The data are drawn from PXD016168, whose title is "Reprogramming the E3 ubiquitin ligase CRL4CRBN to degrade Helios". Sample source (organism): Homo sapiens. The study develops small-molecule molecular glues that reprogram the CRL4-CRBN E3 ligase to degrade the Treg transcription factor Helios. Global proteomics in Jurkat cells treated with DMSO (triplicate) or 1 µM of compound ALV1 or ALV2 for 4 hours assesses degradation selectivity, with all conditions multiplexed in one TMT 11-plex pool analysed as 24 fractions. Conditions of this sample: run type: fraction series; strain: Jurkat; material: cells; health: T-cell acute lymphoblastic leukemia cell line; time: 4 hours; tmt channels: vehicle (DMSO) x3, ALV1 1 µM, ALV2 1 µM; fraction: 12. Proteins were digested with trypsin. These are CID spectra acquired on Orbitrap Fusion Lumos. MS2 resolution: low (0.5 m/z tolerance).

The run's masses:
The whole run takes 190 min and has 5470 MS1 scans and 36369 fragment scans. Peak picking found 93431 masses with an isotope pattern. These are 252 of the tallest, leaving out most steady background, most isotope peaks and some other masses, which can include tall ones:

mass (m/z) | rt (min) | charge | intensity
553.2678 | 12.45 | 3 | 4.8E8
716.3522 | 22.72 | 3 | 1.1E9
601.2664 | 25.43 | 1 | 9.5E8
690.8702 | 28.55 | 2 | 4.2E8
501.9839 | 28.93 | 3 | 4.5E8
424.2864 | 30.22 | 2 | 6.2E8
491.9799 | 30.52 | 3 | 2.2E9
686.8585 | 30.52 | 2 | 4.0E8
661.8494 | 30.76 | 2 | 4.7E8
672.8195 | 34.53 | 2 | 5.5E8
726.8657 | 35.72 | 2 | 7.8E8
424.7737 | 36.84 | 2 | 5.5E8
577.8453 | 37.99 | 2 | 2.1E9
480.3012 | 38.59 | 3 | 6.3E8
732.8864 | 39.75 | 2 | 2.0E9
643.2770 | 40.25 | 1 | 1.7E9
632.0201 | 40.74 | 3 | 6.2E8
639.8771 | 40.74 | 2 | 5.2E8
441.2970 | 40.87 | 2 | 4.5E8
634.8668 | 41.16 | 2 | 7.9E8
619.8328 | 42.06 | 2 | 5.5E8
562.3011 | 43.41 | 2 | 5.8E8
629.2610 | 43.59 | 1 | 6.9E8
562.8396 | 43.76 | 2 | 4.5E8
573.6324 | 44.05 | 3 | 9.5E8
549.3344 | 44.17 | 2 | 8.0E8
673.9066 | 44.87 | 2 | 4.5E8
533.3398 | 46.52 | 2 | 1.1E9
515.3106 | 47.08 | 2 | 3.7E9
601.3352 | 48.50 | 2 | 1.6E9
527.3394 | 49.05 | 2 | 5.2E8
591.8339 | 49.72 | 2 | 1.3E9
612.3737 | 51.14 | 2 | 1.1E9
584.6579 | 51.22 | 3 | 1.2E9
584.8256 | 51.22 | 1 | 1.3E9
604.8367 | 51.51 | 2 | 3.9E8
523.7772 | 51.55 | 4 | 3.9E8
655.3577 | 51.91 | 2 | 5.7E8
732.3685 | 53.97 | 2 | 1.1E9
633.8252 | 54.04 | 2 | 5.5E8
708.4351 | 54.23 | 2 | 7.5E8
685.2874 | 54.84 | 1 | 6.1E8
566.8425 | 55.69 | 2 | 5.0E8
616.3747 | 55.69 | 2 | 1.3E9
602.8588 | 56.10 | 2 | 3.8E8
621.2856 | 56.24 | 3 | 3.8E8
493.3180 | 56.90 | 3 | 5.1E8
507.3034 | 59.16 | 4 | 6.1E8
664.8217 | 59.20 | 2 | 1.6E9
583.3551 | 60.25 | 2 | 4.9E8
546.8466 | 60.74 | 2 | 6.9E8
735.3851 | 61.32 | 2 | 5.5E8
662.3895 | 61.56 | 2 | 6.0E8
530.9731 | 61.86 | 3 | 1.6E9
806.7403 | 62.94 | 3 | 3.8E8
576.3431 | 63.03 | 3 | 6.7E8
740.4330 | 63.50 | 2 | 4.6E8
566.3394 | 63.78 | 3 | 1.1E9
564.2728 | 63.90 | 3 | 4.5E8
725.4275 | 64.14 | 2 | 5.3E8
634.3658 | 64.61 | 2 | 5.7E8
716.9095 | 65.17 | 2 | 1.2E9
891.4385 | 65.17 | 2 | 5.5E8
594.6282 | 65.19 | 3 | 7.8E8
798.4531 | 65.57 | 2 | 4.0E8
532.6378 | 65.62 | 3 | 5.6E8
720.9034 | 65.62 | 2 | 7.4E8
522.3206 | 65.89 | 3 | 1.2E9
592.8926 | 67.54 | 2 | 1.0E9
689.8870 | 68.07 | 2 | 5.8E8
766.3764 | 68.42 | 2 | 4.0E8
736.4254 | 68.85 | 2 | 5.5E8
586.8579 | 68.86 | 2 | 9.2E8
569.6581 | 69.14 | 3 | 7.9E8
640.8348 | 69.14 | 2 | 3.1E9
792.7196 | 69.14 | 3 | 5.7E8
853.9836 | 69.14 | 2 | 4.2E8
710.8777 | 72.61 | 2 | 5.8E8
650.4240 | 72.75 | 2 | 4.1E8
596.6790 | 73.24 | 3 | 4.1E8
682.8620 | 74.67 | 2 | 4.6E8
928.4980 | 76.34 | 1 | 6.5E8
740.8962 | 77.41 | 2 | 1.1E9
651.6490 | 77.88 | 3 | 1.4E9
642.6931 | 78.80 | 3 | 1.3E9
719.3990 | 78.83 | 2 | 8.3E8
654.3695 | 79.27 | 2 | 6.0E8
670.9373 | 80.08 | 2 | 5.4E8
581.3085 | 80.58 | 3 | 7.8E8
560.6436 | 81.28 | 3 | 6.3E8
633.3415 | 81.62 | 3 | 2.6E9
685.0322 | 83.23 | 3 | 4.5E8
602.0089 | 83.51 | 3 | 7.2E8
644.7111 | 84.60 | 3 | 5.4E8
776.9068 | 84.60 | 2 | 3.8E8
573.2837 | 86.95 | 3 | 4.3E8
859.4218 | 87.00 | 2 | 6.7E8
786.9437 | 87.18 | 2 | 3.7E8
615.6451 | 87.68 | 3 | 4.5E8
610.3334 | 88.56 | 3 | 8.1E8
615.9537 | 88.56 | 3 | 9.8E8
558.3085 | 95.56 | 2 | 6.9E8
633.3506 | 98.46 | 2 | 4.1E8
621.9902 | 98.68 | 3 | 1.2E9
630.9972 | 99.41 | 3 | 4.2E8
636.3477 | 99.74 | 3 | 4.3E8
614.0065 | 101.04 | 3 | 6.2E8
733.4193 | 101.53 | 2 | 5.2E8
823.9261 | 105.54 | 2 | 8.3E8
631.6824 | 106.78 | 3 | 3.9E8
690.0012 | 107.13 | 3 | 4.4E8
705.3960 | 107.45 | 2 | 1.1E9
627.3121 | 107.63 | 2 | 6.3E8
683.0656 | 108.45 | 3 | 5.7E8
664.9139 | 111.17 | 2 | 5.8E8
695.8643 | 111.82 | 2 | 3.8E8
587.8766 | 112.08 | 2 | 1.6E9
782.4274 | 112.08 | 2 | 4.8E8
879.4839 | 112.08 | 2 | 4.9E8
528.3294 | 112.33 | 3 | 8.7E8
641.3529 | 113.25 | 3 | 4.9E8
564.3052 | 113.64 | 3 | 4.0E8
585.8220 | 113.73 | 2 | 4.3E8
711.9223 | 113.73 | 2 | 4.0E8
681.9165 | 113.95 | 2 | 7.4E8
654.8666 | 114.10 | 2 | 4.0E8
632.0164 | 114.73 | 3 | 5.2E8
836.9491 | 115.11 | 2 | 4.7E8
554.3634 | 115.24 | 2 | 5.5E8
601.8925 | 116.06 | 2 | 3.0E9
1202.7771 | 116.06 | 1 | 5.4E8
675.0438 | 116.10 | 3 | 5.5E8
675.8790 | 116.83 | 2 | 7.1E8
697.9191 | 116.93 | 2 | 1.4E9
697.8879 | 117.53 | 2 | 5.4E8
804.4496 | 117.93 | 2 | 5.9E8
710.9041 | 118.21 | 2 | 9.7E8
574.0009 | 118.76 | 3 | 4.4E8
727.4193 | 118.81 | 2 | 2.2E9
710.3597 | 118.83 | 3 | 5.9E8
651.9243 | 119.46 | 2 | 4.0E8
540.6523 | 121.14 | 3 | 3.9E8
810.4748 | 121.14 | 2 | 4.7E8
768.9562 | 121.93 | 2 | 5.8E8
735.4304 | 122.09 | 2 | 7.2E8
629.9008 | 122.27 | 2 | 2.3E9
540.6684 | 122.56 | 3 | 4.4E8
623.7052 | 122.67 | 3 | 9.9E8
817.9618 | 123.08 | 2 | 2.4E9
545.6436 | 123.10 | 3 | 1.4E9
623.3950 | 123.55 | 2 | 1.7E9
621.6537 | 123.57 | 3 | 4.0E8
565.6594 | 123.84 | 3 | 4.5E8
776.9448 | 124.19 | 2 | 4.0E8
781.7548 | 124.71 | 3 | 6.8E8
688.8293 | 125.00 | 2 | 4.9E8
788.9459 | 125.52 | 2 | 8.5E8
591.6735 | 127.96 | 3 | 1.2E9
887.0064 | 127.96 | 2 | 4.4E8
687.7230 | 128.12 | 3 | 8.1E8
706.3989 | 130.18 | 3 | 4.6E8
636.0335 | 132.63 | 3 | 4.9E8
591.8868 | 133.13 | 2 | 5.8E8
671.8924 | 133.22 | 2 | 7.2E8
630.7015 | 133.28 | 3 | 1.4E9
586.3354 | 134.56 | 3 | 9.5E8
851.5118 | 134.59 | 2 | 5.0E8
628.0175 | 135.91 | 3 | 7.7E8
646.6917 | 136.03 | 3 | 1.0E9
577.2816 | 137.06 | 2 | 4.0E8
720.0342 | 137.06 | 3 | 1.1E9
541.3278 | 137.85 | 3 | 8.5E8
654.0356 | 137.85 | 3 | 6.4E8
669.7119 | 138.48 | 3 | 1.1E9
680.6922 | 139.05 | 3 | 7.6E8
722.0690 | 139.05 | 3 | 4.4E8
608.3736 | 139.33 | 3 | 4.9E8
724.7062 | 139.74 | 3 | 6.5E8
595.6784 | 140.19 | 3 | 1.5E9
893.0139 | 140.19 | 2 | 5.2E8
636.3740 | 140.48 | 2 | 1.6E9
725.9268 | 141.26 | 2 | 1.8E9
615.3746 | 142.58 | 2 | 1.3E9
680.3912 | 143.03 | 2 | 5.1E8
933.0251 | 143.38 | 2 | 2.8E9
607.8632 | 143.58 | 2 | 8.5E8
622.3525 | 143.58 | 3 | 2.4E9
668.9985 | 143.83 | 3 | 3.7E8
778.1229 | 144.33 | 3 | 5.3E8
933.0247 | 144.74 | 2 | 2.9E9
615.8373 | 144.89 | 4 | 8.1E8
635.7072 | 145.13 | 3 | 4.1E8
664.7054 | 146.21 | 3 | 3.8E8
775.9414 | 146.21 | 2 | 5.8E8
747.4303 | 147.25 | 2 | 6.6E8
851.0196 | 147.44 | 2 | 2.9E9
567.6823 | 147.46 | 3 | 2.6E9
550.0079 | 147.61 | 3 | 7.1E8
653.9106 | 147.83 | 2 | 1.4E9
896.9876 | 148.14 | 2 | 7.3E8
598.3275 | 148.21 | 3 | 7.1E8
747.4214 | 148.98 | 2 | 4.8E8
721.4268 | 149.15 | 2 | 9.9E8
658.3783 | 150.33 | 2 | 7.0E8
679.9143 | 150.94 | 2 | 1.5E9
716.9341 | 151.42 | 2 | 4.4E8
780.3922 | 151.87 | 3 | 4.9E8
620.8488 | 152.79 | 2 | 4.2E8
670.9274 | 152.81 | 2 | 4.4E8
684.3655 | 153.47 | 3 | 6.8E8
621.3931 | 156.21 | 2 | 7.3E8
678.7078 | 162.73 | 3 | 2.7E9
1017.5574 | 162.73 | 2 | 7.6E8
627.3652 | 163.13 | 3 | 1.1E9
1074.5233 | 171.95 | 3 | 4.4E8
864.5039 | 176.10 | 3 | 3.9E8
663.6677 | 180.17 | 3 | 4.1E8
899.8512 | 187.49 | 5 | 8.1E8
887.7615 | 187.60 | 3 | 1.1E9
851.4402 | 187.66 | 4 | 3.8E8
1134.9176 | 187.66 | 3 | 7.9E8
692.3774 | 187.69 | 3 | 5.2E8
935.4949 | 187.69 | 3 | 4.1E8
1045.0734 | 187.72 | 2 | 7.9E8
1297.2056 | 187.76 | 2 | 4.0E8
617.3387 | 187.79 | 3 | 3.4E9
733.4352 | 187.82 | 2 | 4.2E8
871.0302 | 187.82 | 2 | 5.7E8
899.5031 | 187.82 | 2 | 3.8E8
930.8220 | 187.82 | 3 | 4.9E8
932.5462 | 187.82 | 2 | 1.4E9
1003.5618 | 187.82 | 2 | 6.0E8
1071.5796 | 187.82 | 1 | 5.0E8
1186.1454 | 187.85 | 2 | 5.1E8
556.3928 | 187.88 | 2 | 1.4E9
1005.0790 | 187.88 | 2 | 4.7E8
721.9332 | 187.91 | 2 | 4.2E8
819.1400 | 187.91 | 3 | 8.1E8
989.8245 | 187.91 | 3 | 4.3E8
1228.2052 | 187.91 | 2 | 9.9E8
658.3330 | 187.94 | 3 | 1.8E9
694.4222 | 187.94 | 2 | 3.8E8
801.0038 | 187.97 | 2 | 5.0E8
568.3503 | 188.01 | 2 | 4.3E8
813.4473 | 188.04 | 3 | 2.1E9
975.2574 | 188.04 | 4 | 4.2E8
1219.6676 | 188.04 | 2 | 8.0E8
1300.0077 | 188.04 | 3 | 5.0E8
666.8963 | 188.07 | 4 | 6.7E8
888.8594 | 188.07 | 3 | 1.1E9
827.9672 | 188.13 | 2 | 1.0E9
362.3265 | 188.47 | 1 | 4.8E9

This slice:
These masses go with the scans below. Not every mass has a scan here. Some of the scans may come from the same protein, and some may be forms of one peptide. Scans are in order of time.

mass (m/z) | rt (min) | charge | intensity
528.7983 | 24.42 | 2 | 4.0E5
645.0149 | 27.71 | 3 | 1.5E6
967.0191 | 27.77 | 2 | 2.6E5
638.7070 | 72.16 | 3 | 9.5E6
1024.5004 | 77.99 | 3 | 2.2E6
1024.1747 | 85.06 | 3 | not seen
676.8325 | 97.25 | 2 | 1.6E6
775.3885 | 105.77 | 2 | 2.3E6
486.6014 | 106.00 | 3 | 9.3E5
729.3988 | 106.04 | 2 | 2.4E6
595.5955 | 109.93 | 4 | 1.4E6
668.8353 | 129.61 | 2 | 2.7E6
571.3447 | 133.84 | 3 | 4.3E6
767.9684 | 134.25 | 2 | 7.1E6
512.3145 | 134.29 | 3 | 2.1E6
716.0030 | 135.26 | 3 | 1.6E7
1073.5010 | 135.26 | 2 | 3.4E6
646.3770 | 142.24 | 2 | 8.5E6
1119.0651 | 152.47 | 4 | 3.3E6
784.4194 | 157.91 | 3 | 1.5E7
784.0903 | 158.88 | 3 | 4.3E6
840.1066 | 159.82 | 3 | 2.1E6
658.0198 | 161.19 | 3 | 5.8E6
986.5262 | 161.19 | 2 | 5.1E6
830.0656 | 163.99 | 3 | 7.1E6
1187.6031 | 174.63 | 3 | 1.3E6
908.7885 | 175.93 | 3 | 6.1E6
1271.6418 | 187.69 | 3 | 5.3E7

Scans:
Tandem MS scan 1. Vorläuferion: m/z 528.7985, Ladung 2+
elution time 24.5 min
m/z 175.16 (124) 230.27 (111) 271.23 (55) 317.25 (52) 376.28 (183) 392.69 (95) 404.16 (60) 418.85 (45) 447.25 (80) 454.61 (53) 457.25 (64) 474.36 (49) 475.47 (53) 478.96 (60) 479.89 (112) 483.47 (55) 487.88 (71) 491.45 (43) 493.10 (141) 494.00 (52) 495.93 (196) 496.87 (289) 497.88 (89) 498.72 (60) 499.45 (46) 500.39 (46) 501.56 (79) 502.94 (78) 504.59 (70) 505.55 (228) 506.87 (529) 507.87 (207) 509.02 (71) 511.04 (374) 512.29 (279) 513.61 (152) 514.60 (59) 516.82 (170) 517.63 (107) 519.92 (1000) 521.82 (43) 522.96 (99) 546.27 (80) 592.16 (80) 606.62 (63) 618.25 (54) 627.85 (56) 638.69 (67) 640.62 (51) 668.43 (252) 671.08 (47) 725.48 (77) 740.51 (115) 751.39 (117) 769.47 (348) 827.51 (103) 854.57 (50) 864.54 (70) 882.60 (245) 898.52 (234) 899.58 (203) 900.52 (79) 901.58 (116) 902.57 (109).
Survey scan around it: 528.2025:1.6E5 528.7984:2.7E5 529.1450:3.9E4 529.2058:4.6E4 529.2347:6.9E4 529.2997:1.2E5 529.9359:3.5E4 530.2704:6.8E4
Peak identities: 175.16 is y1 | 740.51 is y6 | 317.25 is b1 | 668.43 is b4 | 769.47 is b5 | 882.60 is b6 | 271.23 is y2-NH3 | 751.39 is b5-H2O | 864.54 is b6-H2O | 376.28 is a2 | 854.57 is a6 | 519.92 is prec-H2O++
First choice: [TMT6plex]-SSTYTLR, fairly confident
Source protein: Receptor-type tyrosine-protein phosphatase C (PTPRC, P08575) (or a close relative)

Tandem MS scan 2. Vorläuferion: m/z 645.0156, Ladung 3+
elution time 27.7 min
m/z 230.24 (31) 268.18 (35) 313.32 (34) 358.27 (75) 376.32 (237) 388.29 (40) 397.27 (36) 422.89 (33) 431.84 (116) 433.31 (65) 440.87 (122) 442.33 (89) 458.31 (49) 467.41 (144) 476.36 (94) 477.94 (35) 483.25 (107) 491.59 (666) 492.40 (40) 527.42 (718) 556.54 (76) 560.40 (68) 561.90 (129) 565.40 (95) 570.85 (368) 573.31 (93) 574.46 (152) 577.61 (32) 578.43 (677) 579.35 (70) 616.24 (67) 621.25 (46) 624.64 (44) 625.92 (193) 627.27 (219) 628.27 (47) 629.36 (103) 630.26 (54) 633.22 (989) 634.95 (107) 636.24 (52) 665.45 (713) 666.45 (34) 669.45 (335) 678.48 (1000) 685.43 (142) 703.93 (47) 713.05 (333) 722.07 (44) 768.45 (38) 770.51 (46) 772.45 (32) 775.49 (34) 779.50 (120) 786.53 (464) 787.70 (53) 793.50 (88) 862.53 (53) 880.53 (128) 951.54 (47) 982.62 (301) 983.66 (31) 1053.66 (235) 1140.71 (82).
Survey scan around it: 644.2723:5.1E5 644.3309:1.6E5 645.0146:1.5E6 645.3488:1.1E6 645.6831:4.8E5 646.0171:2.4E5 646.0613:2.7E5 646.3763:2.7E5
Peak identities: 376.32 is y1 | 578.43 is y3 | 665.45 is y4 | 793.50 is y5 | 397.27 is y5++ | 880.53 is y6 | 440.87 is y6++ | 951.54 is y7 | 476.36 is y7++ | 574.46 is y9++ | 358.27 is b1 | 556.54 is b3 | 685.43 is b4 | 786.53 is b5 | 442.33 is b6++ | 982.62 is b7 | 1053.66 is b8 | 527.42 is b8++ | 1140.71 is b9 | 570.85 is b9++ | 634.95 is b10++ | 678.48 is b11++ | 722.07 is b12++ | 560.40 is y3-H2O | 775.49 is y5-H2O | 862.53 is y6-H2O | 467.41 is y7-H2O++ | 565.40 is y9-H2O++ | 768.45 is b5-H2O | 561.90 is b9-H2O++ | 625.92 is b10-H2O++ | 669.45 is b11-H2O++ | 713.05 is b12-H2O++ | 770.51 is b13-H2O++ | 491.59 is b7++ or y2 | 779.50 is b13++ or y13-H2O++ | 579.35 is y3 13C | 666.45 is y4 13C | 787.70 is b5 13C | 983.66 is b7 13C
First choice: [TMT6plex]-QPTETPVASQSSDK[TMT6plex], confident
Source protein: Cell division cycle-associated protein 3 (CDCA3, Q99618)

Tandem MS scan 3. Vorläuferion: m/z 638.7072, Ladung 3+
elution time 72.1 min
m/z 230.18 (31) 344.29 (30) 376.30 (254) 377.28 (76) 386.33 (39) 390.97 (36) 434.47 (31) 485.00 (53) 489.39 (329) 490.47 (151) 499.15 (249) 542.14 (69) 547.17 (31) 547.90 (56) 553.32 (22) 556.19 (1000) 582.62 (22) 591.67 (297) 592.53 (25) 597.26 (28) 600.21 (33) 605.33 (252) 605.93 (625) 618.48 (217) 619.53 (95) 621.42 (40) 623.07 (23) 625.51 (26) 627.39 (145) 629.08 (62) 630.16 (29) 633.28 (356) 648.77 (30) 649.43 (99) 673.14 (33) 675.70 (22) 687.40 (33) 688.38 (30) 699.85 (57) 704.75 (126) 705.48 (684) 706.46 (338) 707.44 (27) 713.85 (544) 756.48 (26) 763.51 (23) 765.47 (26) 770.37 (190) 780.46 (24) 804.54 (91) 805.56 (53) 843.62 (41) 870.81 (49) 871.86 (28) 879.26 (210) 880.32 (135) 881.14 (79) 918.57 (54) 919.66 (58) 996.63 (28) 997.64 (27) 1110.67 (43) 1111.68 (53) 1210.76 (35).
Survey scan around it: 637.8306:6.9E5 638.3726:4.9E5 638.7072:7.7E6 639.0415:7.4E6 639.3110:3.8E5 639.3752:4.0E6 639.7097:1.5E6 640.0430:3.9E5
Peak identities: 376.30 is y1 | 489.39 is y2 | 618.48 is y3 | 705.48 is y4 | 804.54 is y5 | 918.57 is y6 | 673.14 is y10++ | 386.33 is b1 | 780.46 is b5 | 434.47 is b6++ | 996.63 is b7 | 499.15 is b7++ | 1110.67 is b8 | 556.19 is b8++ | 605.33 is b9++ | 713.85 is b11++ | 770.37 is b12++ | 553.32 is b3-NH3 | 763.51 is b5-NH3 | 704.75 is b11-H2O++ or b11-NH3++ | 377.28 is y1 13C | 619.53 is y3 13C | 706.46 is y4 13C | 805.56 is y5 13C
First choice: [TMT6plex]-RPSPLSENVSELK[TMT6plex], confident
Source protein: Cell division cycle-associated protein 3 (CDCA3, Q99618)

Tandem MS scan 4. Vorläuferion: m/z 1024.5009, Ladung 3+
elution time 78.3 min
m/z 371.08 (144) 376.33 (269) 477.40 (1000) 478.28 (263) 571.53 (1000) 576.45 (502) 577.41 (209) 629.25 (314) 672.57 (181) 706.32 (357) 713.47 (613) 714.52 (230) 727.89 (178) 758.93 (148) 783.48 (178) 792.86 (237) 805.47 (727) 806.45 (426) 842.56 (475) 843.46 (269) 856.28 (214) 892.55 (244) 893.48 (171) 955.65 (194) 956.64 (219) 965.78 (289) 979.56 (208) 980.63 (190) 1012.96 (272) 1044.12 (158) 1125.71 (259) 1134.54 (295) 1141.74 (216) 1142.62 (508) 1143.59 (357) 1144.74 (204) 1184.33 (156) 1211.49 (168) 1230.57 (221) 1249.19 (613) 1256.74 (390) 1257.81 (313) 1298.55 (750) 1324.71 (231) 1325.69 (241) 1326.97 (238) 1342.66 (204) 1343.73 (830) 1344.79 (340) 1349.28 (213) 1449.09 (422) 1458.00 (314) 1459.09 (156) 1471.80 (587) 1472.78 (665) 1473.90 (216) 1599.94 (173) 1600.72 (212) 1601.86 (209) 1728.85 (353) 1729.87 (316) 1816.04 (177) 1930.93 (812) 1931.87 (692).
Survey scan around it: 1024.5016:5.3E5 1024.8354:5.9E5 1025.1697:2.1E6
Peak identities: 376.33 is y1 | 477.40 is y2 | 576.45 is y3 | 713.47 is y4 | 842.56 is y5 | 955.65 is y6 | 1141.74 is y8 | 1256.74 is y9 | 1343.73 is y10 | 672.57 is y10++ | 1472.78 is y11 | 1600.72 is y12 | 965.78 is y15++ | 1134.54 is y18++ | 706.32 is b4 | 805.47 is b5 | 892.55 is b6 | 979.56 is b7 | 1142.62 is b8 | 1342.66 is b10 | 1471.80 is b11 | 1599.94 is b12 | 1728.85 is b13 | 1930.93 is b15 | 1298.55 is b21++ | 956.64 is y15-H2O++ | 1324.71 is b10-H2O | 1325.69 is b10-NH3 or y10-H2O | 478.28 is y2 13C | 577.41 is y3 13C | 714.52 is y4 13C | 806.45 is b5 13C | 843.46 is y5 13C | 893.48 is b6 13C | 1143.59 is b8 13C | 1257.81 is y9 13C | 1344.79 is y10 13C | 1473.90 is y11 13C | 1601.86 is y12 13C | 1931.87 is b15 13C
First choice: [TMT6plex]-TC[Carbamidomethyl]SQVSSYSLEQESN[Deamidated]GEIEHVTK[TMT6plex], confident
Source protein: Condensin-2 complex subunit D3 (NCAPD3, P42695)

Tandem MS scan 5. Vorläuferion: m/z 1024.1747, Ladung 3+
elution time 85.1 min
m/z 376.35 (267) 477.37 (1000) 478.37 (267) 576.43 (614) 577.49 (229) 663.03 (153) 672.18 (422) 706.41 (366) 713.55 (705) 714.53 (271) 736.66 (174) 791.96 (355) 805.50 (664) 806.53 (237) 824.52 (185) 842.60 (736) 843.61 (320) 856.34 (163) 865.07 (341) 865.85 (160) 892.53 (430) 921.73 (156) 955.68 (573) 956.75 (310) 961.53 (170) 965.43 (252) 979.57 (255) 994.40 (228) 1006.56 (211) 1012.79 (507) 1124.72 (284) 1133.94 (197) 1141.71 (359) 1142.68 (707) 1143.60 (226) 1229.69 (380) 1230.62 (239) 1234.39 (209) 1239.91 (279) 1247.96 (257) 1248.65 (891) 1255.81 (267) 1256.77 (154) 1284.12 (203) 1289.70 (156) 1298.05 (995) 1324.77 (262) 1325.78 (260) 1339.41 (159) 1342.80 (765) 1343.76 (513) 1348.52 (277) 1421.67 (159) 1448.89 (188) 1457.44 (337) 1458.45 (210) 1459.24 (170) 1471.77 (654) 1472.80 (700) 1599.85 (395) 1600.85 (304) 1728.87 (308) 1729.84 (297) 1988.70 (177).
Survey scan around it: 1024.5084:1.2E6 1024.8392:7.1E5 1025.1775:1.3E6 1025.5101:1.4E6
Compared with scan 4, the neutral mass is about 0.98 Da lighter. Shared peaks include that scan's b21++, y1, y2, y3, y4, y5, y6 and y8.
Peak identities: 376.35 is y1 | 477.37 is y2 | 576.43 is y3 | 713.55 is y4 | 842.60 is y5 | 955.68 is y6 | 1141.71 is y8 | 1255.81 is y9 | 1342.80 is y10 | 921.73 is y14++ | 1133.94 is y18++ | 706.41 is b4 | 805.50 is b5 | 892.53 is b6 | 979.57 is b7 | 1142.68 is b8 | 1229.69 is b9 | 994.40 is b16++ | 1298.05 is b21++ | 1348.52 is b22++ | 824.52 is y5-H2O | 961.53 is b7-H2O | 1339.41 is b22-H2O++ | 672.18 is y10++ or b10++ | 736.66 is y11++ or b11++ | 865.07 is y13++ or b13++ | 965.43 is b15++ or y15++ | 1124.72 is y8-NH3 or y18-H2O++ | 1324.77 is b10-H2O or y10-H2O | 1471.77 is b11 or y11 | 1599.85 is b12 or y12 | 1728.87 is b13 or y13 | 478.37 is y2 13C | 577.49 is y3 13C | 714.53 is y4 13C | 806.53 is b5 13C | 843.61 is y5 13C | 956.75 is y6 13C | 1143.60 is b8 13C | 1230.62 is b9 13C | 1256.77 is y9 13C | 1343.76 is y10 13C
First choice: [TMT6plex]-TC[Carbamidomethyl]SQVSSYSLEQESNGEIEHVTK[TMT6plex], confident
Source protein: Condensin-2 complex subunit D3 (NCAPD3, P42695)

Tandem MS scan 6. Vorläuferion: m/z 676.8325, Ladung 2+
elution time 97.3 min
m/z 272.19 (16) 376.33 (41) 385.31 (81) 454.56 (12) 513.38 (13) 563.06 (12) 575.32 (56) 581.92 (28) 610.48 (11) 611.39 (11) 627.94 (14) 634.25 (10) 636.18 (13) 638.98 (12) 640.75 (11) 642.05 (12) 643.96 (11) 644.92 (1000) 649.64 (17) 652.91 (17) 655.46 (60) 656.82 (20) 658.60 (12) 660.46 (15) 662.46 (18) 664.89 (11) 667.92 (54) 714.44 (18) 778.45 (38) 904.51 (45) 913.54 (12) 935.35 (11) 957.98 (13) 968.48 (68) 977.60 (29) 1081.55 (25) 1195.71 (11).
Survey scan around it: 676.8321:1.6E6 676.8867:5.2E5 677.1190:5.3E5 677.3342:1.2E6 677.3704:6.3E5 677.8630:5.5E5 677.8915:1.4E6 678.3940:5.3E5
Peak identities: 272.19 is y2 | 385.31 is y3 | 778.45 is y6 | 575.32 is b3 | 968.48 is b6 | 1081.55 is b7 | 667.92 is prec-H2O++
First choice: [TMT6plex]-MVDM[Oxidation]MDLPR, tentative; else [TMT6plex]-MVDMM[Oxidation]DLPR, tentative
The fragments leave the site open.
Source protein: Replication protein A 14 kDa subunit (RPA3, P35244)

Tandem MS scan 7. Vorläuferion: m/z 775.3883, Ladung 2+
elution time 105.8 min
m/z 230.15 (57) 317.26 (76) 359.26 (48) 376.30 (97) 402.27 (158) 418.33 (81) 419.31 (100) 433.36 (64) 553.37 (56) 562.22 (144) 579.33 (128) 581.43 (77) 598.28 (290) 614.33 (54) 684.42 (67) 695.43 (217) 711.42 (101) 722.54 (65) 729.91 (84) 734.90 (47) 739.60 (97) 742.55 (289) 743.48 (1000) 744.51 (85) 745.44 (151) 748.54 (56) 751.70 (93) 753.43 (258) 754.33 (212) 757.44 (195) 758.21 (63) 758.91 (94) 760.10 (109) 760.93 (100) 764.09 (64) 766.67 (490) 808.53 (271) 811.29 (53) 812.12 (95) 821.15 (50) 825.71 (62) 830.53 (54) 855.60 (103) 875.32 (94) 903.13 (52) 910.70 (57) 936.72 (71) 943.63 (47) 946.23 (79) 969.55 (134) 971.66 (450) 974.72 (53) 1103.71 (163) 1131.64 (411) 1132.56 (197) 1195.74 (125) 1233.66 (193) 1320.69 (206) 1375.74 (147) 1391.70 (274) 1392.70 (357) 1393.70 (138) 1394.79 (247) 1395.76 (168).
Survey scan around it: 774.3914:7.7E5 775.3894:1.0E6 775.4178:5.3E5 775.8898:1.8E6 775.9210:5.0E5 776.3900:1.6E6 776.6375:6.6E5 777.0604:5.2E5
Peak identities: 419.31 is y3 | 579.33 is y4 | 742.55 is y5 | 855.60 is y6 | 969.55 is y7 | 1132.56 is y8 | 1233.66 is y9 | 317.26 is b1 | 418.33 is b2 | 581.43 is b3 | 695.43 is b4 | 808.53 is b5 | 971.66 is b6 | 1131.64 is b7 | 1375.74 is b9 | 402.27 is y3-NH3 | 553.37 is a3 | 943.63 is a6 | 766.67 is prec-H2O++
First choice: [TMT6plex]-STYNLYC[Carbamidomethyl]PFR, confident
Source protein: Syntaxin-binding protein 2 (STXBP2, Q15833)

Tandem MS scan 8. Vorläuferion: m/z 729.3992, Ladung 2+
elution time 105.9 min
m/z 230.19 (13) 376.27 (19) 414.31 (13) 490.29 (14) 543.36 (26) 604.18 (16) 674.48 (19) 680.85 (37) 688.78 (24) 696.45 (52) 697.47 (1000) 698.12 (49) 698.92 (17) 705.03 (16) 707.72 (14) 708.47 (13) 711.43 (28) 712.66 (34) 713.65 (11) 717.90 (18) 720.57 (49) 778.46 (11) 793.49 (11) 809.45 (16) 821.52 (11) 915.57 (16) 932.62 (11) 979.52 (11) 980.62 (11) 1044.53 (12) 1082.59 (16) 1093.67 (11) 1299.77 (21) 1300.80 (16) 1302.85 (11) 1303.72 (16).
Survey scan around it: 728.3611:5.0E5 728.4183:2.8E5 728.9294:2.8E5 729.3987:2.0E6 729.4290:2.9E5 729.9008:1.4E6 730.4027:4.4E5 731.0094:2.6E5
Peak identities: 376.27 is y1 | 543.36 is b3 | 821.52 is b5 | 1082.59 is b7 | 720.57 is prec-H2O++
First choice: [TMT6plex]-AIEMFM[Oxidation]NK[TMT6plex], fairly confident
Source protein: Bystin (BYSL, Q13895)

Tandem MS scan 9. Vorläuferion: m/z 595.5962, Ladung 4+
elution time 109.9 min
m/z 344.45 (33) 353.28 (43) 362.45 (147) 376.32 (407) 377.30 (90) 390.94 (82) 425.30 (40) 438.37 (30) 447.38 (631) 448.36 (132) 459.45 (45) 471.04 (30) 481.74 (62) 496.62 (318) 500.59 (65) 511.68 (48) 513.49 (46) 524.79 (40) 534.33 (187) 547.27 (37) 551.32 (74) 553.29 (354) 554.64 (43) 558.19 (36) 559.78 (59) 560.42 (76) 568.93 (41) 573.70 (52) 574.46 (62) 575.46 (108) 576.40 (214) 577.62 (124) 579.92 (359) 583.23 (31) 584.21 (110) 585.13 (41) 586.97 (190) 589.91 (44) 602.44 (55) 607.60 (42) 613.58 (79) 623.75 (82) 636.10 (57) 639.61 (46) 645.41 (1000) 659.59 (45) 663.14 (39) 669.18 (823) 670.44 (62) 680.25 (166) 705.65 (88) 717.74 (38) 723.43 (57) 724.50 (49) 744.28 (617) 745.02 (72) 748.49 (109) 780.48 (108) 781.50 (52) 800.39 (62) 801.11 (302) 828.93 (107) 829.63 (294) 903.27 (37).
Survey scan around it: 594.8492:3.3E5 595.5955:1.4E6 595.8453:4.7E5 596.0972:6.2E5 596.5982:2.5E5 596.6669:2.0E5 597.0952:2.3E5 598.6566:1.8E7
Peak identities: 376.32 is y1 | 447.38 is y2 | 576.40 is y3 | 723.43 is y4 | 362.45 is y4++ | 780.48 is y5 | 390.94 is y5++ | 623.75 is b9++ | 680.25 is b10++ | 744.28 is b11++ | 496.62 is b11+++ | 534.33 is b12+++ | 828.93 is b13++ | 553.29 is b13+++ | 645.41 is b15+++ | 669.18 is b16+++ | 425.30 is b2-H2O | 377.30 is y1 13C | 448.36 is y2 13C | 781.50 is y5 13C
First choice: [TMT6plex]-GRPLHELNVLQLGM[Oxidation]EAK[TMT6plex], confident
Source protein: Intermembrane lipid transfer protein VPS13C (VPS13C, Q709C8)

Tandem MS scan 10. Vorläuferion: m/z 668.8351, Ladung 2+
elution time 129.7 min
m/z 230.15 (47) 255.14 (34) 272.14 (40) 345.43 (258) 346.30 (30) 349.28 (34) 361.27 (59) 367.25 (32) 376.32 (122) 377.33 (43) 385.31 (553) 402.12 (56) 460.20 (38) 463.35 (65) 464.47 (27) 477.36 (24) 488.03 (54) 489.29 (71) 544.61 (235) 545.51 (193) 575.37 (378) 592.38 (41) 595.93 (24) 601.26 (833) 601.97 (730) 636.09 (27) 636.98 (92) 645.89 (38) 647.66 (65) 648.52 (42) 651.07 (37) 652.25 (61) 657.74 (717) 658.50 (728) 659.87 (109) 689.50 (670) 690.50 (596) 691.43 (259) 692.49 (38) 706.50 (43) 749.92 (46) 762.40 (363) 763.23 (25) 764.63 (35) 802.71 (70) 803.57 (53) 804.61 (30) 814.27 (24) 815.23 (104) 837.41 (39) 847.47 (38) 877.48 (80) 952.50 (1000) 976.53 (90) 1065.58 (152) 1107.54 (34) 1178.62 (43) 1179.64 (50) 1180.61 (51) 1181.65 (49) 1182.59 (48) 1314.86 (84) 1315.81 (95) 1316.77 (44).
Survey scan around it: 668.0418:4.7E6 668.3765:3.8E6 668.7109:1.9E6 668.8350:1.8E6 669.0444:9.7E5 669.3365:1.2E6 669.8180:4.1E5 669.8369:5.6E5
Peak identities: 272.14 is y2 | 385.31 is y3 | 762.40 is y6 | 877.48 is y7 | 976.53 is y8 | 361.27 is b1 | 460.20 is b2 | 575.37 is b3 | 706.50 is b4 | 837.41 is b5 | 952.50 is b6 | 1065.58 is b7 | 255.14 is y2-NH3 | 367.25 is y3-H2O | 659.87 is prec-H2O++ | 763.23 is y6 13C
First choice: [TMT6plex]-MVDMMDLPR, confident
Source protein: Replication protein A 14 kDa subunit (RPA3, P35244)

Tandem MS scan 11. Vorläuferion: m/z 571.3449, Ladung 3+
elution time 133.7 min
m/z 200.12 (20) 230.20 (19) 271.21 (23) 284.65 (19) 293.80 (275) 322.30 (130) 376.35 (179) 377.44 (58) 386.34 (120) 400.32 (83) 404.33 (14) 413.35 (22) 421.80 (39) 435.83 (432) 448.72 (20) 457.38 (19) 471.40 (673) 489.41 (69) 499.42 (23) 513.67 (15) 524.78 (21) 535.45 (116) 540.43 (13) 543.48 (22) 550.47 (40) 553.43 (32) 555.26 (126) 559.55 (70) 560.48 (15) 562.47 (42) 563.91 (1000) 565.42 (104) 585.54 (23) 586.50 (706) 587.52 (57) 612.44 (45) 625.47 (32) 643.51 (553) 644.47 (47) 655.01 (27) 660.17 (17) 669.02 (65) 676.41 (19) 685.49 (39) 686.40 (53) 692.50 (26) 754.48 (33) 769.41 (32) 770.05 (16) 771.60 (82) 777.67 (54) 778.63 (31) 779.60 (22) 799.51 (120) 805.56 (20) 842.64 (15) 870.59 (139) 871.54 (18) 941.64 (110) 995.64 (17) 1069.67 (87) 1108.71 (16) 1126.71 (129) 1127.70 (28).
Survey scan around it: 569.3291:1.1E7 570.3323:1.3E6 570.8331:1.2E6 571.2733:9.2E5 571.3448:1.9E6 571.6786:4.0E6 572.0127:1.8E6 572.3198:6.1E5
Peak identities: 376.35 is y1 | 489.41 is y2 | 586.50 is y3 | 293.80 is y3++ | 643.51 is y4 | 322.30 is y4++ | 771.60 is y5 | 386.34 is y5++ | 842.64 is y6 | 421.80 is y6++ | 686.40 is b4 | 799.51 is b5 | 400.32 is b5++ | 870.59 is b6 | 435.83 is b6++ | 941.64 is b7 | 1069.67 is b8 | 535.45 is b8++ | 1126.71 is b9 | 563.91 is b9++ | 612.44 is b10++ | 669.02 is b11++ | 625.47 is y4-H2O | 754.48 is y5-NH3 | 471.40 is b7++ or y2-H2O | 555.26 is b3 or b9-H2O++ | 565.42 is prec-H2O+++ | 377.44 is y1 13C | 587.52 is y3 13C | 644.47 is y4 13C | 871.54 is b6 13C | 1127.70 is b9 13C
First choice: [TMT6plex]-PEVMIAAQGPLK[TMT6plex], confident
Source protein: Receptor-type tyrosine-protein phosphatase C (PTPRC, P08575)

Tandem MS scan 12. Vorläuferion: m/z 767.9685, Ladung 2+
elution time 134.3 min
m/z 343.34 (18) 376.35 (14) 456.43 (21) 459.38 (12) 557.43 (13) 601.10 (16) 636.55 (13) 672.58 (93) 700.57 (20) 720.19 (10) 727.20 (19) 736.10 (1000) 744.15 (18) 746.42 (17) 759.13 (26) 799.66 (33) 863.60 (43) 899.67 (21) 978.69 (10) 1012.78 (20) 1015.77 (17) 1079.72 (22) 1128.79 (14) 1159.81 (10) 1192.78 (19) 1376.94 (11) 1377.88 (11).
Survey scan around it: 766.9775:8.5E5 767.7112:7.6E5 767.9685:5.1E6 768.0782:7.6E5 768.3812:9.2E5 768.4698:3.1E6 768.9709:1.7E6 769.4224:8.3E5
Peak identities: 376.35 is y1 | 863.60 is y5 | 1079.72 is y7 | 343.34 is b1 | 456.43 is b2 | 672.58 is b4 | 899.67 is b6 | 1159.81 is b8 | 759.13 is prec-H2O++
First choice: [TMT6plex]-LLTDVQLM[Oxidation]K[TMT6plex], confident
Source protein: Heat shock factor protein 1 (HSF1, Q00613)

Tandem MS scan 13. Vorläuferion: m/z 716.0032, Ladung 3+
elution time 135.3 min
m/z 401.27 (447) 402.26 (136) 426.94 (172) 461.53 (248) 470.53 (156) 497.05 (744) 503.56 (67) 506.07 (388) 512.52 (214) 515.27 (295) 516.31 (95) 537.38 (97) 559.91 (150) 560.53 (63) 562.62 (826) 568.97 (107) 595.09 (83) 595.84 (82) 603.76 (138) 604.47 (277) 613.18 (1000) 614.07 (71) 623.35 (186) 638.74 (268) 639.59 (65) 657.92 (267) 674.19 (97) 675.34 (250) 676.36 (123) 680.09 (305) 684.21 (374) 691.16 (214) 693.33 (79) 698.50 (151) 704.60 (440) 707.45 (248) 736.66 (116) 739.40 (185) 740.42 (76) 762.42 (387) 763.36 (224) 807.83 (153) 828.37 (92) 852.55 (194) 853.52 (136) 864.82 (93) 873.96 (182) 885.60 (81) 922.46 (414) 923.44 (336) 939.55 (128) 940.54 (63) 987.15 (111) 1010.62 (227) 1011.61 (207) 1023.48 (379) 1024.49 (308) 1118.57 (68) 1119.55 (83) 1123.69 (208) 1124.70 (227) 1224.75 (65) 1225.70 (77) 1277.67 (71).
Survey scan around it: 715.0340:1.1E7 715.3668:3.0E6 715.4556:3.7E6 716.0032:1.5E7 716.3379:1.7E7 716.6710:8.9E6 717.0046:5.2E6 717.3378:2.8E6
Peak identities: 401.27 is y3 | 515.27 is y4 | 675.34 is y5 | 762.42 is y6 | 922.46 is y7 | 1023.48 is y8 | 512.52 is y8++ | 568.97 is y9++ | 604.47 is y10++ | 704.60 is y12++ | 739.40 is b4 | 852.55 is b5 | 939.55 is b6 | 1010.62 is b7 | 506.07 is b7++ | 1123.69 is b8 | 562.62 is b8++ | 1224.75 is b9 | 613.18 is b9++ | 736.66 is b11++ | 1118.57 is y9-H2O | 1119.55 is y9-NH3 | 559.91 is y9-H2O++ | 1277.67 is y11-NH3 | 402.26 is y3 13C | 516.31 is y4 13C | 676.36 is y5 13C | 740.42 is b4 13C | 763.36 is y6 13C | 853.52 is b5 13C | 940.54 is b6 13C | 1024.49 is y8 13C
First choice: [TMT6plex]-TTC[Carbamidomethyl]FLSALTC[Carbamidomethyl]SC[Carbamidomethyl]NPER, confident
Source protein: Lysine-specific demethylase 5A (KDM5A, P29375)

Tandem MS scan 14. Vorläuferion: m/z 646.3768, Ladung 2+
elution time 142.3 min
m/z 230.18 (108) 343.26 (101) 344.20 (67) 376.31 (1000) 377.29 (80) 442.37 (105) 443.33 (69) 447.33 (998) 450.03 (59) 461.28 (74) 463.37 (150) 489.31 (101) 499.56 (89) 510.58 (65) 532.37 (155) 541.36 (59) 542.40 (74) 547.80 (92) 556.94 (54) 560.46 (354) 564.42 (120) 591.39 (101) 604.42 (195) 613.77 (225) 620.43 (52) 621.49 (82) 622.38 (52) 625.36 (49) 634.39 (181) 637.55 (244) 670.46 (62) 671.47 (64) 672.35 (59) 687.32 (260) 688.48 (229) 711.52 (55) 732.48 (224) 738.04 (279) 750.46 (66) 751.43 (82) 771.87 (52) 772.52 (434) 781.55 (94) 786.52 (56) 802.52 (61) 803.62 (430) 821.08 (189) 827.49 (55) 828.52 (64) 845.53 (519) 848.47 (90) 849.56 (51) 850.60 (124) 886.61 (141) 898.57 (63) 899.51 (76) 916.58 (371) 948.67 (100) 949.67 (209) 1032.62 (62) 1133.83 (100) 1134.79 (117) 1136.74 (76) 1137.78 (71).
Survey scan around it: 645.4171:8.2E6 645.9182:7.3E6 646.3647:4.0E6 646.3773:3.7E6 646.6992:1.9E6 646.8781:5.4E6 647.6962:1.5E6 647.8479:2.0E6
Peak identities: 447.33 is y2 | 560.46 is y3 | 803.62 is y5 | 532.37 is y7++ | 489.31 is b4 | 604.42 is b5 | 732.48 is b6 | 845.53 is b7 | 542.40 is y3-H2O | 671.47 is y4-NH3 | 786.52 is y5-NH3 | 827.49 is b7-H2O | 828.52 is b7-NH3 | 899.51 is b8-NH3 | 461.28 is a4 | 376.31 is y1 or b3 | 916.58 is y6 or b8 | 637.55 is prec-H2O++
First choice: LDFLDQLAK[TMT6plex], confident
Source protein: Lysine-specific demethylase 5A (KDM5A, P29375)

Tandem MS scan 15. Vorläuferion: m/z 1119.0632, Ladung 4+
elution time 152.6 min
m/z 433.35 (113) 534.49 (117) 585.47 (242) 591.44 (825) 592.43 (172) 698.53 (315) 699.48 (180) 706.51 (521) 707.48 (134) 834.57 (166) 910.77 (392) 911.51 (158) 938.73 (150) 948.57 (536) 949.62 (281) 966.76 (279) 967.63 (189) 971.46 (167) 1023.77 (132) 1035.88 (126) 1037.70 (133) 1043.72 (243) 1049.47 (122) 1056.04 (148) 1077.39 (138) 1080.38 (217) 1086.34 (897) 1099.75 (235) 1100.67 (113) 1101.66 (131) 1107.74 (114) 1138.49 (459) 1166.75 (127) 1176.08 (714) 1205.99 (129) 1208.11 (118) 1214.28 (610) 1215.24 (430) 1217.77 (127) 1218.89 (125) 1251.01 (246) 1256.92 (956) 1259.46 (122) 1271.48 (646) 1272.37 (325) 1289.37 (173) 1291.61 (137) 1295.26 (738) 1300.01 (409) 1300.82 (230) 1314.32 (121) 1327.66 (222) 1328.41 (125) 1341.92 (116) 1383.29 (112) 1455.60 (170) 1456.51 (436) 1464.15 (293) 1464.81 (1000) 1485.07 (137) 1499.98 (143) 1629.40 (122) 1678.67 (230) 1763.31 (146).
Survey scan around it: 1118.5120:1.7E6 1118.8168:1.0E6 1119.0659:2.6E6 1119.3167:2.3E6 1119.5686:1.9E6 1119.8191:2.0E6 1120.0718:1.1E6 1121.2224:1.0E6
Peak identities: 433.35 is y2 | 534.49 is y3 | 591.44 is y4 | 706.51 is y5 | 948.57 is y7 | 1217.77 is y10 | 966.76 is y18++ | 1138.49 is y21++ | 585.47 is b3 | 698.53 is b4 | 910.77 is b15++ | 1035.88 is b17++ | 1099.75 is b18++ | 1271.48 is b21++ | 1300.01 is b22++ | 1086.34 is b29+++ | 1763.31 is b32++ | 1101.66 is y9-NH3 | 834.57 is y6 or b6-H2O | 1327.66 is y24++ or y11-H2O | 592.43 is y4 13C | 699.48 is b4 13C | 707.48 is y5 13C
First choice: [TMT6plex]-ILEIPGPGDNQHFGDLHQTELGPSGAGC[Carbamidomethyl]QVGINQN[Deamidated]GTGK[TMT6plex] isolated at M+1, fairly confident
Source protein: Enhancer of mRNA-decapping protein 3 (EDC3, Q96F86)

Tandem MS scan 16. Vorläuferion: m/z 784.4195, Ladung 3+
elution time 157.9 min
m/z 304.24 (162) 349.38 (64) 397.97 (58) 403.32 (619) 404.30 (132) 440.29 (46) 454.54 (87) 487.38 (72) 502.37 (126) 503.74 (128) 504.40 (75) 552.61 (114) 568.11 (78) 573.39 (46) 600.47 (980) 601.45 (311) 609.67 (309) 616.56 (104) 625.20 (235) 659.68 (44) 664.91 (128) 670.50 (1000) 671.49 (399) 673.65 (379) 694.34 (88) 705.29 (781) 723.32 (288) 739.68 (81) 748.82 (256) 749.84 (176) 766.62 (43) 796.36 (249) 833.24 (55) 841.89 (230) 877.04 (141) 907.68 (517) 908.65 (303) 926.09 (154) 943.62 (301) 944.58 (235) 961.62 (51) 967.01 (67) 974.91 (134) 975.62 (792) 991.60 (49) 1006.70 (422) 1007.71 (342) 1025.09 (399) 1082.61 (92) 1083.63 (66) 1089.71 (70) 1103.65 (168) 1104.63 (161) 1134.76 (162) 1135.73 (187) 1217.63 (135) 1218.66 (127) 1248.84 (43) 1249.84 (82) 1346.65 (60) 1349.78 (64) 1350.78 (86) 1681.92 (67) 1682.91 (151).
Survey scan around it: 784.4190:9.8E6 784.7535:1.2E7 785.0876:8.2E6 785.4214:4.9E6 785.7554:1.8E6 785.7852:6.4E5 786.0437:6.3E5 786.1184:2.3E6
Peak identities: 304.24 is y2 | 403.32 is y3 | 502.37 is y4 | 573.39 is y5 | 670.50 is y6 | 943.62 is y8 | 1103.65 is y9 | 552.61 is y9++ | 1217.63 is y10 | 609.67 is y10++ | 673.65 is y11++ | 723.32 is y12++ | 487.38 is b2 | 600.47 is b3 | 349.38 is b4++ | 397.97 is b5++ | 907.68 is b6 | 454.54 is b6++ | 1006.70 is b7 | 1134.76 is b8 | 568.11 is b8++ | 1248.84 is b9 | 625.20 is b9++ | 705.29 is b10++ | 1681.92 is b12 | 841.89 is b12++ | 404.30 is y3 13C | 601.45 is b3 13C | 671.49 is y6 13C | 908.65 is b6 13C | 1007.71 is b7 13C | 1218.66 is y10 13C
First choice: [TMT6plex]-QELPPIVQNC[Carbamidomethyl]C[Carbamidomethyl]LPAVVER, confident
Source protein: Glutathione S-transferase C-terminal domain-containing protein (GSTCD, Q8NEC7)

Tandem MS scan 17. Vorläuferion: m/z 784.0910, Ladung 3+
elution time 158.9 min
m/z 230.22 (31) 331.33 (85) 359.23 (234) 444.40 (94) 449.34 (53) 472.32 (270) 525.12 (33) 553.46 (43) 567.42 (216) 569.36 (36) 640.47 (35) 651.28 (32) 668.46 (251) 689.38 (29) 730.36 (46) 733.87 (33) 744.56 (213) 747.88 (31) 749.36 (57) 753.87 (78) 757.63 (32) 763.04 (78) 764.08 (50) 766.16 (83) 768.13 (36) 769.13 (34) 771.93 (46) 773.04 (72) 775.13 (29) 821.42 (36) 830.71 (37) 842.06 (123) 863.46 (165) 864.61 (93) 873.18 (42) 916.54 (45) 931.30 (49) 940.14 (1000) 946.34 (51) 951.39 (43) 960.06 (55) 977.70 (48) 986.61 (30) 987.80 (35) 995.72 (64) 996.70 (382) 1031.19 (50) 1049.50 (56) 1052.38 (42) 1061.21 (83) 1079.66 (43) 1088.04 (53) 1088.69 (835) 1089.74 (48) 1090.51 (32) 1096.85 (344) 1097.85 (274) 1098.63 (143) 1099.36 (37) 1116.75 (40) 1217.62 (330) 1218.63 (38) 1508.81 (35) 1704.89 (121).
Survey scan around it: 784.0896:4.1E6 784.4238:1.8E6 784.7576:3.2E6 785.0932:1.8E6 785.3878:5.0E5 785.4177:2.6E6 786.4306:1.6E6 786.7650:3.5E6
Peak identities: 766.16 is y7 | 863.46 is y8 | 1049.50 is y9 | 1217.62 is y11 | 842.06 is y15++ | 940.14 is y17++ | 996.70 is y18++ | 359.23 is b1 | 472.32 is b2 | 569.36 is b3 | 668.46 is b4 | 977.70 is b7 | 567.42 is b8++ | 744.56 is b11++ | 873.18 is b13++ | 916.54 is b14++ | 960.06 is b15++ | 995.72 is b16++ | 1031.19 is b17++ | 1088.69 is b18++ | 749.36 is y7-NH3 | 1116.75 is b8-NH3 | 986.61 is b16-H2O++ | 1079.66 is b18-H2O++ | 331.33 is a1 | 444.40 is a2 | 640.47 is a4 | 1218.63 is y11 13C
First choice: [TMT6plex]-EIPVPVLRPAWPC[Carbamidomethyl]SSAADR, confident
Source protein: Protein KRBA1 (KRBA1, A5PL33)

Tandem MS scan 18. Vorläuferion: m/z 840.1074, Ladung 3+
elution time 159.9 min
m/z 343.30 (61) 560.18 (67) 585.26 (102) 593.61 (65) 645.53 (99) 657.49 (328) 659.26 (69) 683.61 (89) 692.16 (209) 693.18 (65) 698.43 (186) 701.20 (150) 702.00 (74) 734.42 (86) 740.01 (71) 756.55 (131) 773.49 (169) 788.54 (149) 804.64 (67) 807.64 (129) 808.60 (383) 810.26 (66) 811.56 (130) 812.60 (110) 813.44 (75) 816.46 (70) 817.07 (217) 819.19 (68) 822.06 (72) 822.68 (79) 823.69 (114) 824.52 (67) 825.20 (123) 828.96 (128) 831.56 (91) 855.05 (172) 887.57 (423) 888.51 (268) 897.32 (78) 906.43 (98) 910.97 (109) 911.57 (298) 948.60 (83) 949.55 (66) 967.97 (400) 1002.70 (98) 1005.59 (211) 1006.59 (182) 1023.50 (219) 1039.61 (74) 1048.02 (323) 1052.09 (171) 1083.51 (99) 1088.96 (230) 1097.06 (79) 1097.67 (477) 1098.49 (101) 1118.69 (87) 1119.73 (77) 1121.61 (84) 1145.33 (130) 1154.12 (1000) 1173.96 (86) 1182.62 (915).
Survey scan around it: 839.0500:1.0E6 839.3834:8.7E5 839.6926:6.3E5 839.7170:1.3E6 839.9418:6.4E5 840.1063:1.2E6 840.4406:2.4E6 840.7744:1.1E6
Peak identities: 585.26 is y5 | 698.43 is y6 | 811.56 is y7 | 948.60 is y8 | 1005.59 is y9 | 1118.69 is y10 | 816.46 is y15++ | 343.30 is b1 | 645.53 is b4 | 773.49 is b5 | 887.57 is b6 | 701.20 is b11++ | 910.97 is b15++ | 967.97 is b16++ | 1048.02 is b17++ | 1097.06 is b18++ | 807.64 is y15-H2O++ | 756.55 is b5-NH3 | 888.51 is b6 13C | 1119.73 is y10 13C
First choice: [TMT6plex]-ISSQQNPNSNTLGHILC[Carbamidomethyl]VIGH, confident
Source protein: Condensin-2 complex subunit D3 (NCAPD3, P42695)

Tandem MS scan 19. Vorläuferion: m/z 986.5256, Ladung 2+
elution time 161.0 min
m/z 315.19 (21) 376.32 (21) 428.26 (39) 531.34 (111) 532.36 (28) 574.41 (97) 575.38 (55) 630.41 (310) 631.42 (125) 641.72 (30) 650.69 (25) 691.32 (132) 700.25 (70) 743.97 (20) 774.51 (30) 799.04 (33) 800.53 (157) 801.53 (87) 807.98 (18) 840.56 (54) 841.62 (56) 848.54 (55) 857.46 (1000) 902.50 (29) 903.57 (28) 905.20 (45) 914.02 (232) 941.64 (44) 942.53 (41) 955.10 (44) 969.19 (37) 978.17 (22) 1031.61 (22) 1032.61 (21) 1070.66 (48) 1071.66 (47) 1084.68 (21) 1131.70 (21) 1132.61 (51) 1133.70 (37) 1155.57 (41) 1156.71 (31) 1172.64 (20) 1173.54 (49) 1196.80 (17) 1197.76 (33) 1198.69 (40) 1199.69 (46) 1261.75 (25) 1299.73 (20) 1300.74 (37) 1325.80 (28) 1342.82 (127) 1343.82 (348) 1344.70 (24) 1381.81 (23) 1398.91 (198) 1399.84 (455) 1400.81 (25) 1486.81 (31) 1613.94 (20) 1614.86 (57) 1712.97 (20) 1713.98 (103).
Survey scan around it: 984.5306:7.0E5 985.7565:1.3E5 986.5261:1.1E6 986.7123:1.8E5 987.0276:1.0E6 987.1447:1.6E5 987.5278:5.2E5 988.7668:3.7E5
Peak identities: 574.41 is y5 | 774.51 is y7 | 902.50 is y8 | 1031.61 is y9 | 1132.61 is y10 | 1342.82 is y12 | 531.34 is b3 | 630.41 is b4 | 840.56 is b6 | 941.64 is b7 | 1070.66 is b8 | 1198.69 is b9 | 1299.73 is b10 | 1398.91 is b11 | 1613.94 is b13 | 1712.97 is b14 | 1325.80 is y12-NH3 | 1381.81 is b11-NH3 | 532.36 is b3 13C | 631.42 is b4 13C | 1133.70 is y10 13C
First choice: [TMT6plex]-GEDVPLTEQTVSQVLQ, confident
Source protein: Coatomer subunit zeta-1 (COPZ1, P61923)

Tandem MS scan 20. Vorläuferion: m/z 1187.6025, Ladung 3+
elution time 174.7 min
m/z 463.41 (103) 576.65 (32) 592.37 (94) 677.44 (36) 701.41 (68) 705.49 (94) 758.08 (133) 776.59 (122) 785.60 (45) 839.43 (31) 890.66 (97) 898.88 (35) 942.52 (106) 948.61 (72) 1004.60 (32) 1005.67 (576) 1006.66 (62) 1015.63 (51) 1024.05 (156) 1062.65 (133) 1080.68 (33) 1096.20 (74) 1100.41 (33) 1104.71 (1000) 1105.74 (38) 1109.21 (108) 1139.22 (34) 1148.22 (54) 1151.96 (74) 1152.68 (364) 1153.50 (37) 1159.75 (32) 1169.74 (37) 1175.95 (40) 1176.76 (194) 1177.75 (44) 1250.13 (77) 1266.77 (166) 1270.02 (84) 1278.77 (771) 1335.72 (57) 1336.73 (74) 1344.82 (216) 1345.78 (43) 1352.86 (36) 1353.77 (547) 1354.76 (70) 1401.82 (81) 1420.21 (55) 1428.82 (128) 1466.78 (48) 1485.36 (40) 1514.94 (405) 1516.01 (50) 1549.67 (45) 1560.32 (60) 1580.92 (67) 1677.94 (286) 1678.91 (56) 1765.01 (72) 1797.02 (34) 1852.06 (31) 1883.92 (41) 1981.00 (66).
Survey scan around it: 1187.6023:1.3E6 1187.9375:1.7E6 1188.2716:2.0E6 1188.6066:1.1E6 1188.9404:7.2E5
Peak identities: 463.41 is y2 | 592.37 is y3 | 705.49 is y4 | 776.59 is y5 | 890.66 is y6 | 1005.67 is y7 | 1152.68 is y8 | 1266.77 is y9 | 1353.77 is y10 | 677.44 is y10++ | 1466.78 is y11 | 1580.92 is y12 | 1797.02 is y14 | 1883.92 is y15 | 942.52 is y15++ | 1024.05 is y16++ | 1080.68 is y17++ | 1109.21 is y18++ | 1250.13 is y21++ | 1560.32 is y26++ | 785.60 is b5 | 948.61 is b6 | 1062.65 is b7 | 1176.76 is b8 | 1344.82 is b10 | 1401.82 is b11 | 1514.94 is b12 | 758.08 is b12++ | 1677.94 is b13 | 1765.01 is b14 | 1852.06 is b15 | 1981.00 is b16 | 1104.71 is b18++ | 1148.22 is b19++ | 1278.77 is b21++ | 1428.82 is b24++ | 1485.36 is b25++ | 1335.72 is y10-H2O | 1159.75 is b8-NH3 | 1139.22 is b19-H2O++ | 1270.02 is b21-H2O++ | 1006.66 is y7 13C | 1153.50 is y8 13C | 1177.75 is b8 13C | 1345.78 is b10 13C | 1354.76 is y10 13C | 1516.01 is b12 13C | 1678.91 is b13 13C
First choice: [TMT6plex]-VITNQYNNPAGLYSSENISNFN[Deamidated]NALESK[TMT6plex], leaning; else [TMT6plex]-VITNQYNNPAGLYSSENISNFNN[Deamidated]ALESK[TMT6plex], doubtful; else [TMT6plex]-VITNQYNNPAGLYSSENISN[Deamidated]FNNALESK[TMT6plex], doubtful
The fragments leave the site open.
Source protein: PDZ and LIM domain protein 1 (PDLIM1, O00151)

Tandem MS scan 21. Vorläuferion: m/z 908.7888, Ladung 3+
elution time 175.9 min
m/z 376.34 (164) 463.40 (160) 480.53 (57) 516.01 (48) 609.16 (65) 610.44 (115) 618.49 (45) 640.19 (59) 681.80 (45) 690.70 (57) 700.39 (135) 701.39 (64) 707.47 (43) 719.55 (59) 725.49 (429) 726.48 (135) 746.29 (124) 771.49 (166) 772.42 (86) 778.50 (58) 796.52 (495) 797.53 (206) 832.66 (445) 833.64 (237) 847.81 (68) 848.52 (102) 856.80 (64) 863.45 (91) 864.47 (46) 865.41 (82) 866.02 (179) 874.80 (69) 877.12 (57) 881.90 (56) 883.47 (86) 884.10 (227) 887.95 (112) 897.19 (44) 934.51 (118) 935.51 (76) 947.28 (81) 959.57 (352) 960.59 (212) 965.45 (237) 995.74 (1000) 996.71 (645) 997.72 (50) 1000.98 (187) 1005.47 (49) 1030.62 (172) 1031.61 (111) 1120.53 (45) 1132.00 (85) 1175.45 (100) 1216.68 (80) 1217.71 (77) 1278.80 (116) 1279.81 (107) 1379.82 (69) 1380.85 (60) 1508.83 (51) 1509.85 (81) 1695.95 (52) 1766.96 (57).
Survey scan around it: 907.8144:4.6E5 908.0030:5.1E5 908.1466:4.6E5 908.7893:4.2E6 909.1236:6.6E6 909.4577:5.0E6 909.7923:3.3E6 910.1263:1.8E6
Peak identities: 376.34 is y1 | 463.40 is y2 | 610.44 is y3 | 725.49 is y4 | 796.52 is y5 | 959.57 is y6 | 480.53 is y6++ | 1030.62 is y7 | 516.01 is y7++ | 1216.68 is y9 | 865.41 is y14++ | 947.28 is y15++ | 618.49 is b3 | 719.55 is b4 | 832.66 is b5 | 995.74 is b6 | 1278.80 is b9 | 1379.82 is b10 | 690.70 is b10++ | 1508.83 is b11 | 883.47 is b14++ | 965.45 is b15++ | 1000.98 is b16++ | 1132.00 is b18++ | 1175.45 is b19++ | 707.47 is y4-H2O | 778.50 is y5-H2O | 726.48 is y4 13C | 797.53 is y5 13C | 833.64 is b5 13C | 960.59 is y6 13C | 996.71 is b6 13C | 1031.61 is y7 13C | 1217.71 is y9 13C | 1279.81 is b9 13C | 1380.85 is b10 13C
First choice: [TMT6plex]-FQLTLYPDATEGEAYADM[Oxidation]SK[TMT6plex], confident
Source protein: Intermembrane lipid transfer protein VPS13C (VPS13C, Q709C8)

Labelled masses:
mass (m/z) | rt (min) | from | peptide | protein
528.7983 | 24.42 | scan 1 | [TMT6plex]-SSTYTLR | PTPRC (or a close relative)
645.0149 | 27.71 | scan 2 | [TMT6plex]-QPTETPVASQSSDK[TMT6plex] | CDCA3
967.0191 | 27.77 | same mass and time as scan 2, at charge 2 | [TMT6plex]-QPTETPVASQSSDK[TMT6plex] | CDCA3
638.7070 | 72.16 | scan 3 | [TMT6plex]-RPSPLSENVSELK[TMT6plex] | CDCA3
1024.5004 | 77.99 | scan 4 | [TMT6plex]-TC[Carbamidomethyl]SQVSSYSLEQESN[Deamidated]GEIEHVTK[TMT6plex] | NCAPD3
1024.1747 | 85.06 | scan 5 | [TMT6plex]-TC[Carbamidomethyl]SQVSSYSLEQESNGEIEHVTK[TMT6plex] | NCAPD3
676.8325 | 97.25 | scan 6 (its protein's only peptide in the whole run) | [TMT6plex]-MVDM[Oxidation]MDLPR (site uncertain) | RPA3 (rests on one peptide)
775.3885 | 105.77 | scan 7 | [TMT6plex]-STYNLYC[Carbamidomethyl]PFR | STXBP2
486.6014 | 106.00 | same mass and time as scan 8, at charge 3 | [TMT6plex]-AIEMFM[Oxidation]NK[TMT6plex] | BYSL
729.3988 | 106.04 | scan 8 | [TMT6plex]-AIEMFM[Oxidation]NK[TMT6plex] | BYSL
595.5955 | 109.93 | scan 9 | [TMT6plex]-GRPLHELNVLQLGM[Oxidation]EAK[TMT6plex] | VPS13C
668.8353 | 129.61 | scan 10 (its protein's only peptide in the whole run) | [TMT6plex]-MVDMMDLPR | RPA3 (rests on one peptide)
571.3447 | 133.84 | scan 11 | [TMT6plex]-PEVMIAAQGPLK[TMT6plex] | PTPRC
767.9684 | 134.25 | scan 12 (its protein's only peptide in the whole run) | [TMT6plex]-LLTDVQLM[Oxidation]K[TMT6plex] | HSF1 (rests on one peptide)
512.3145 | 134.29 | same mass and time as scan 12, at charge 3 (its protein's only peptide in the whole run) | [TMT6plex]-LLTDVQLM[Oxidation]K[TMT6plex] | HSF1 (rests on one peptide)
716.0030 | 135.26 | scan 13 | [TMT6plex]-TTC[Carbamidomethyl]FLSALTC[Carbamidomethyl]SC[Carbamidomethyl]NPER | KDM5A
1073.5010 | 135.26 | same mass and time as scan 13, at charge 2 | [TMT6plex]-TTC[Carbamidomethyl]FLSALTC[Carbamidomethyl]SC[Carbamidomethyl]NPER | KDM5A
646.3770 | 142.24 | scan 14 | LDFLDQLAK[TMT6plex] | KDM5A
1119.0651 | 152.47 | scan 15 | [TMT6plex]-ILEIPGPGDNQHFGDLHQTELGPSGAGC[Carbamidomethyl]QVGINQN[Deamidated]GTGK[TMT6plex] isolated at M+1 | EDC3
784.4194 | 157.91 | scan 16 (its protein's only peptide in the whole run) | [TMT6plex]-QELPPIVQNC[Carbamidomethyl]C[Carbamidomethyl]LPAVVER | GSTCD (rests on one peptide)
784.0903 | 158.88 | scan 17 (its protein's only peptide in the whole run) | [TMT6plex]-EIPVPVLRPAWPC[Carbamidomethyl]SSAADR | KRBA1 (rests on one peptide)
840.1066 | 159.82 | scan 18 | [TMT6plex]-ISSQQNPNSNTLGHILC[Carbamidomethyl]VIGH | NCAPD3
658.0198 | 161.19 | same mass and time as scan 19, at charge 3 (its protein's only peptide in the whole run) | [TMT6plex]-GEDVPLTEQTVSQVLQ | COPZ1 (rests on one peptide)
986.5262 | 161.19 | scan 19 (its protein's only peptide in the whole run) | [TMT6plex]-GEDVPLTEQTVSQVLQ | COPZ1 (rests on one peptide)
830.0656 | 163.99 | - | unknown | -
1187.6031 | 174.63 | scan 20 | [TMT6plex]-VITNQYNNPAGLYSSENISNFN[Deamidated]NALESK[TMT6plex] (site uncertain) | PDLIM1
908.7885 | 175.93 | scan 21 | [TMT6plex]-FQLTLYPDATEGEAYADM[Oxidation]SK[TMT6plex] | VPS13C
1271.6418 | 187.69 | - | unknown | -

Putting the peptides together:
- Scans 1 and 11: 2 peptides of Receptor-type tyrosine-protein phosphatase C (PTPRC, P08575). These scans cover residues 1029-1040 and 1096-1102 of its 1306 residues. 1 of the peptides could also come from a close relative.
- Scans 2 and 3: 2 peptides of Cell division cycle-associated protein 3 (CDCA3, Q99618). These scans cover residues 157-170 and 220-232 of its 268 residues.
- Scans 4, 5 and 18: 2 peptides of Condensin-2 complex subunit D3 (NCAPD3, P42695). These scans cover residues 744-764 and 1388-1410 of its 1498 residues.
- Scans 9 and 21: 2 peptides of Intermembrane lipid transfer protein VPS13C (VPS13C, Q709C8). These scans cover residues 1446-1462 and 1672-1691 of its 3753 residues.
- Scans 13 and 14: 2 peptides of Lysine-specific demethylase 5A (KDM5A, P29375). These scans cover residues 88-96 and 681-696 of its 1690 residues.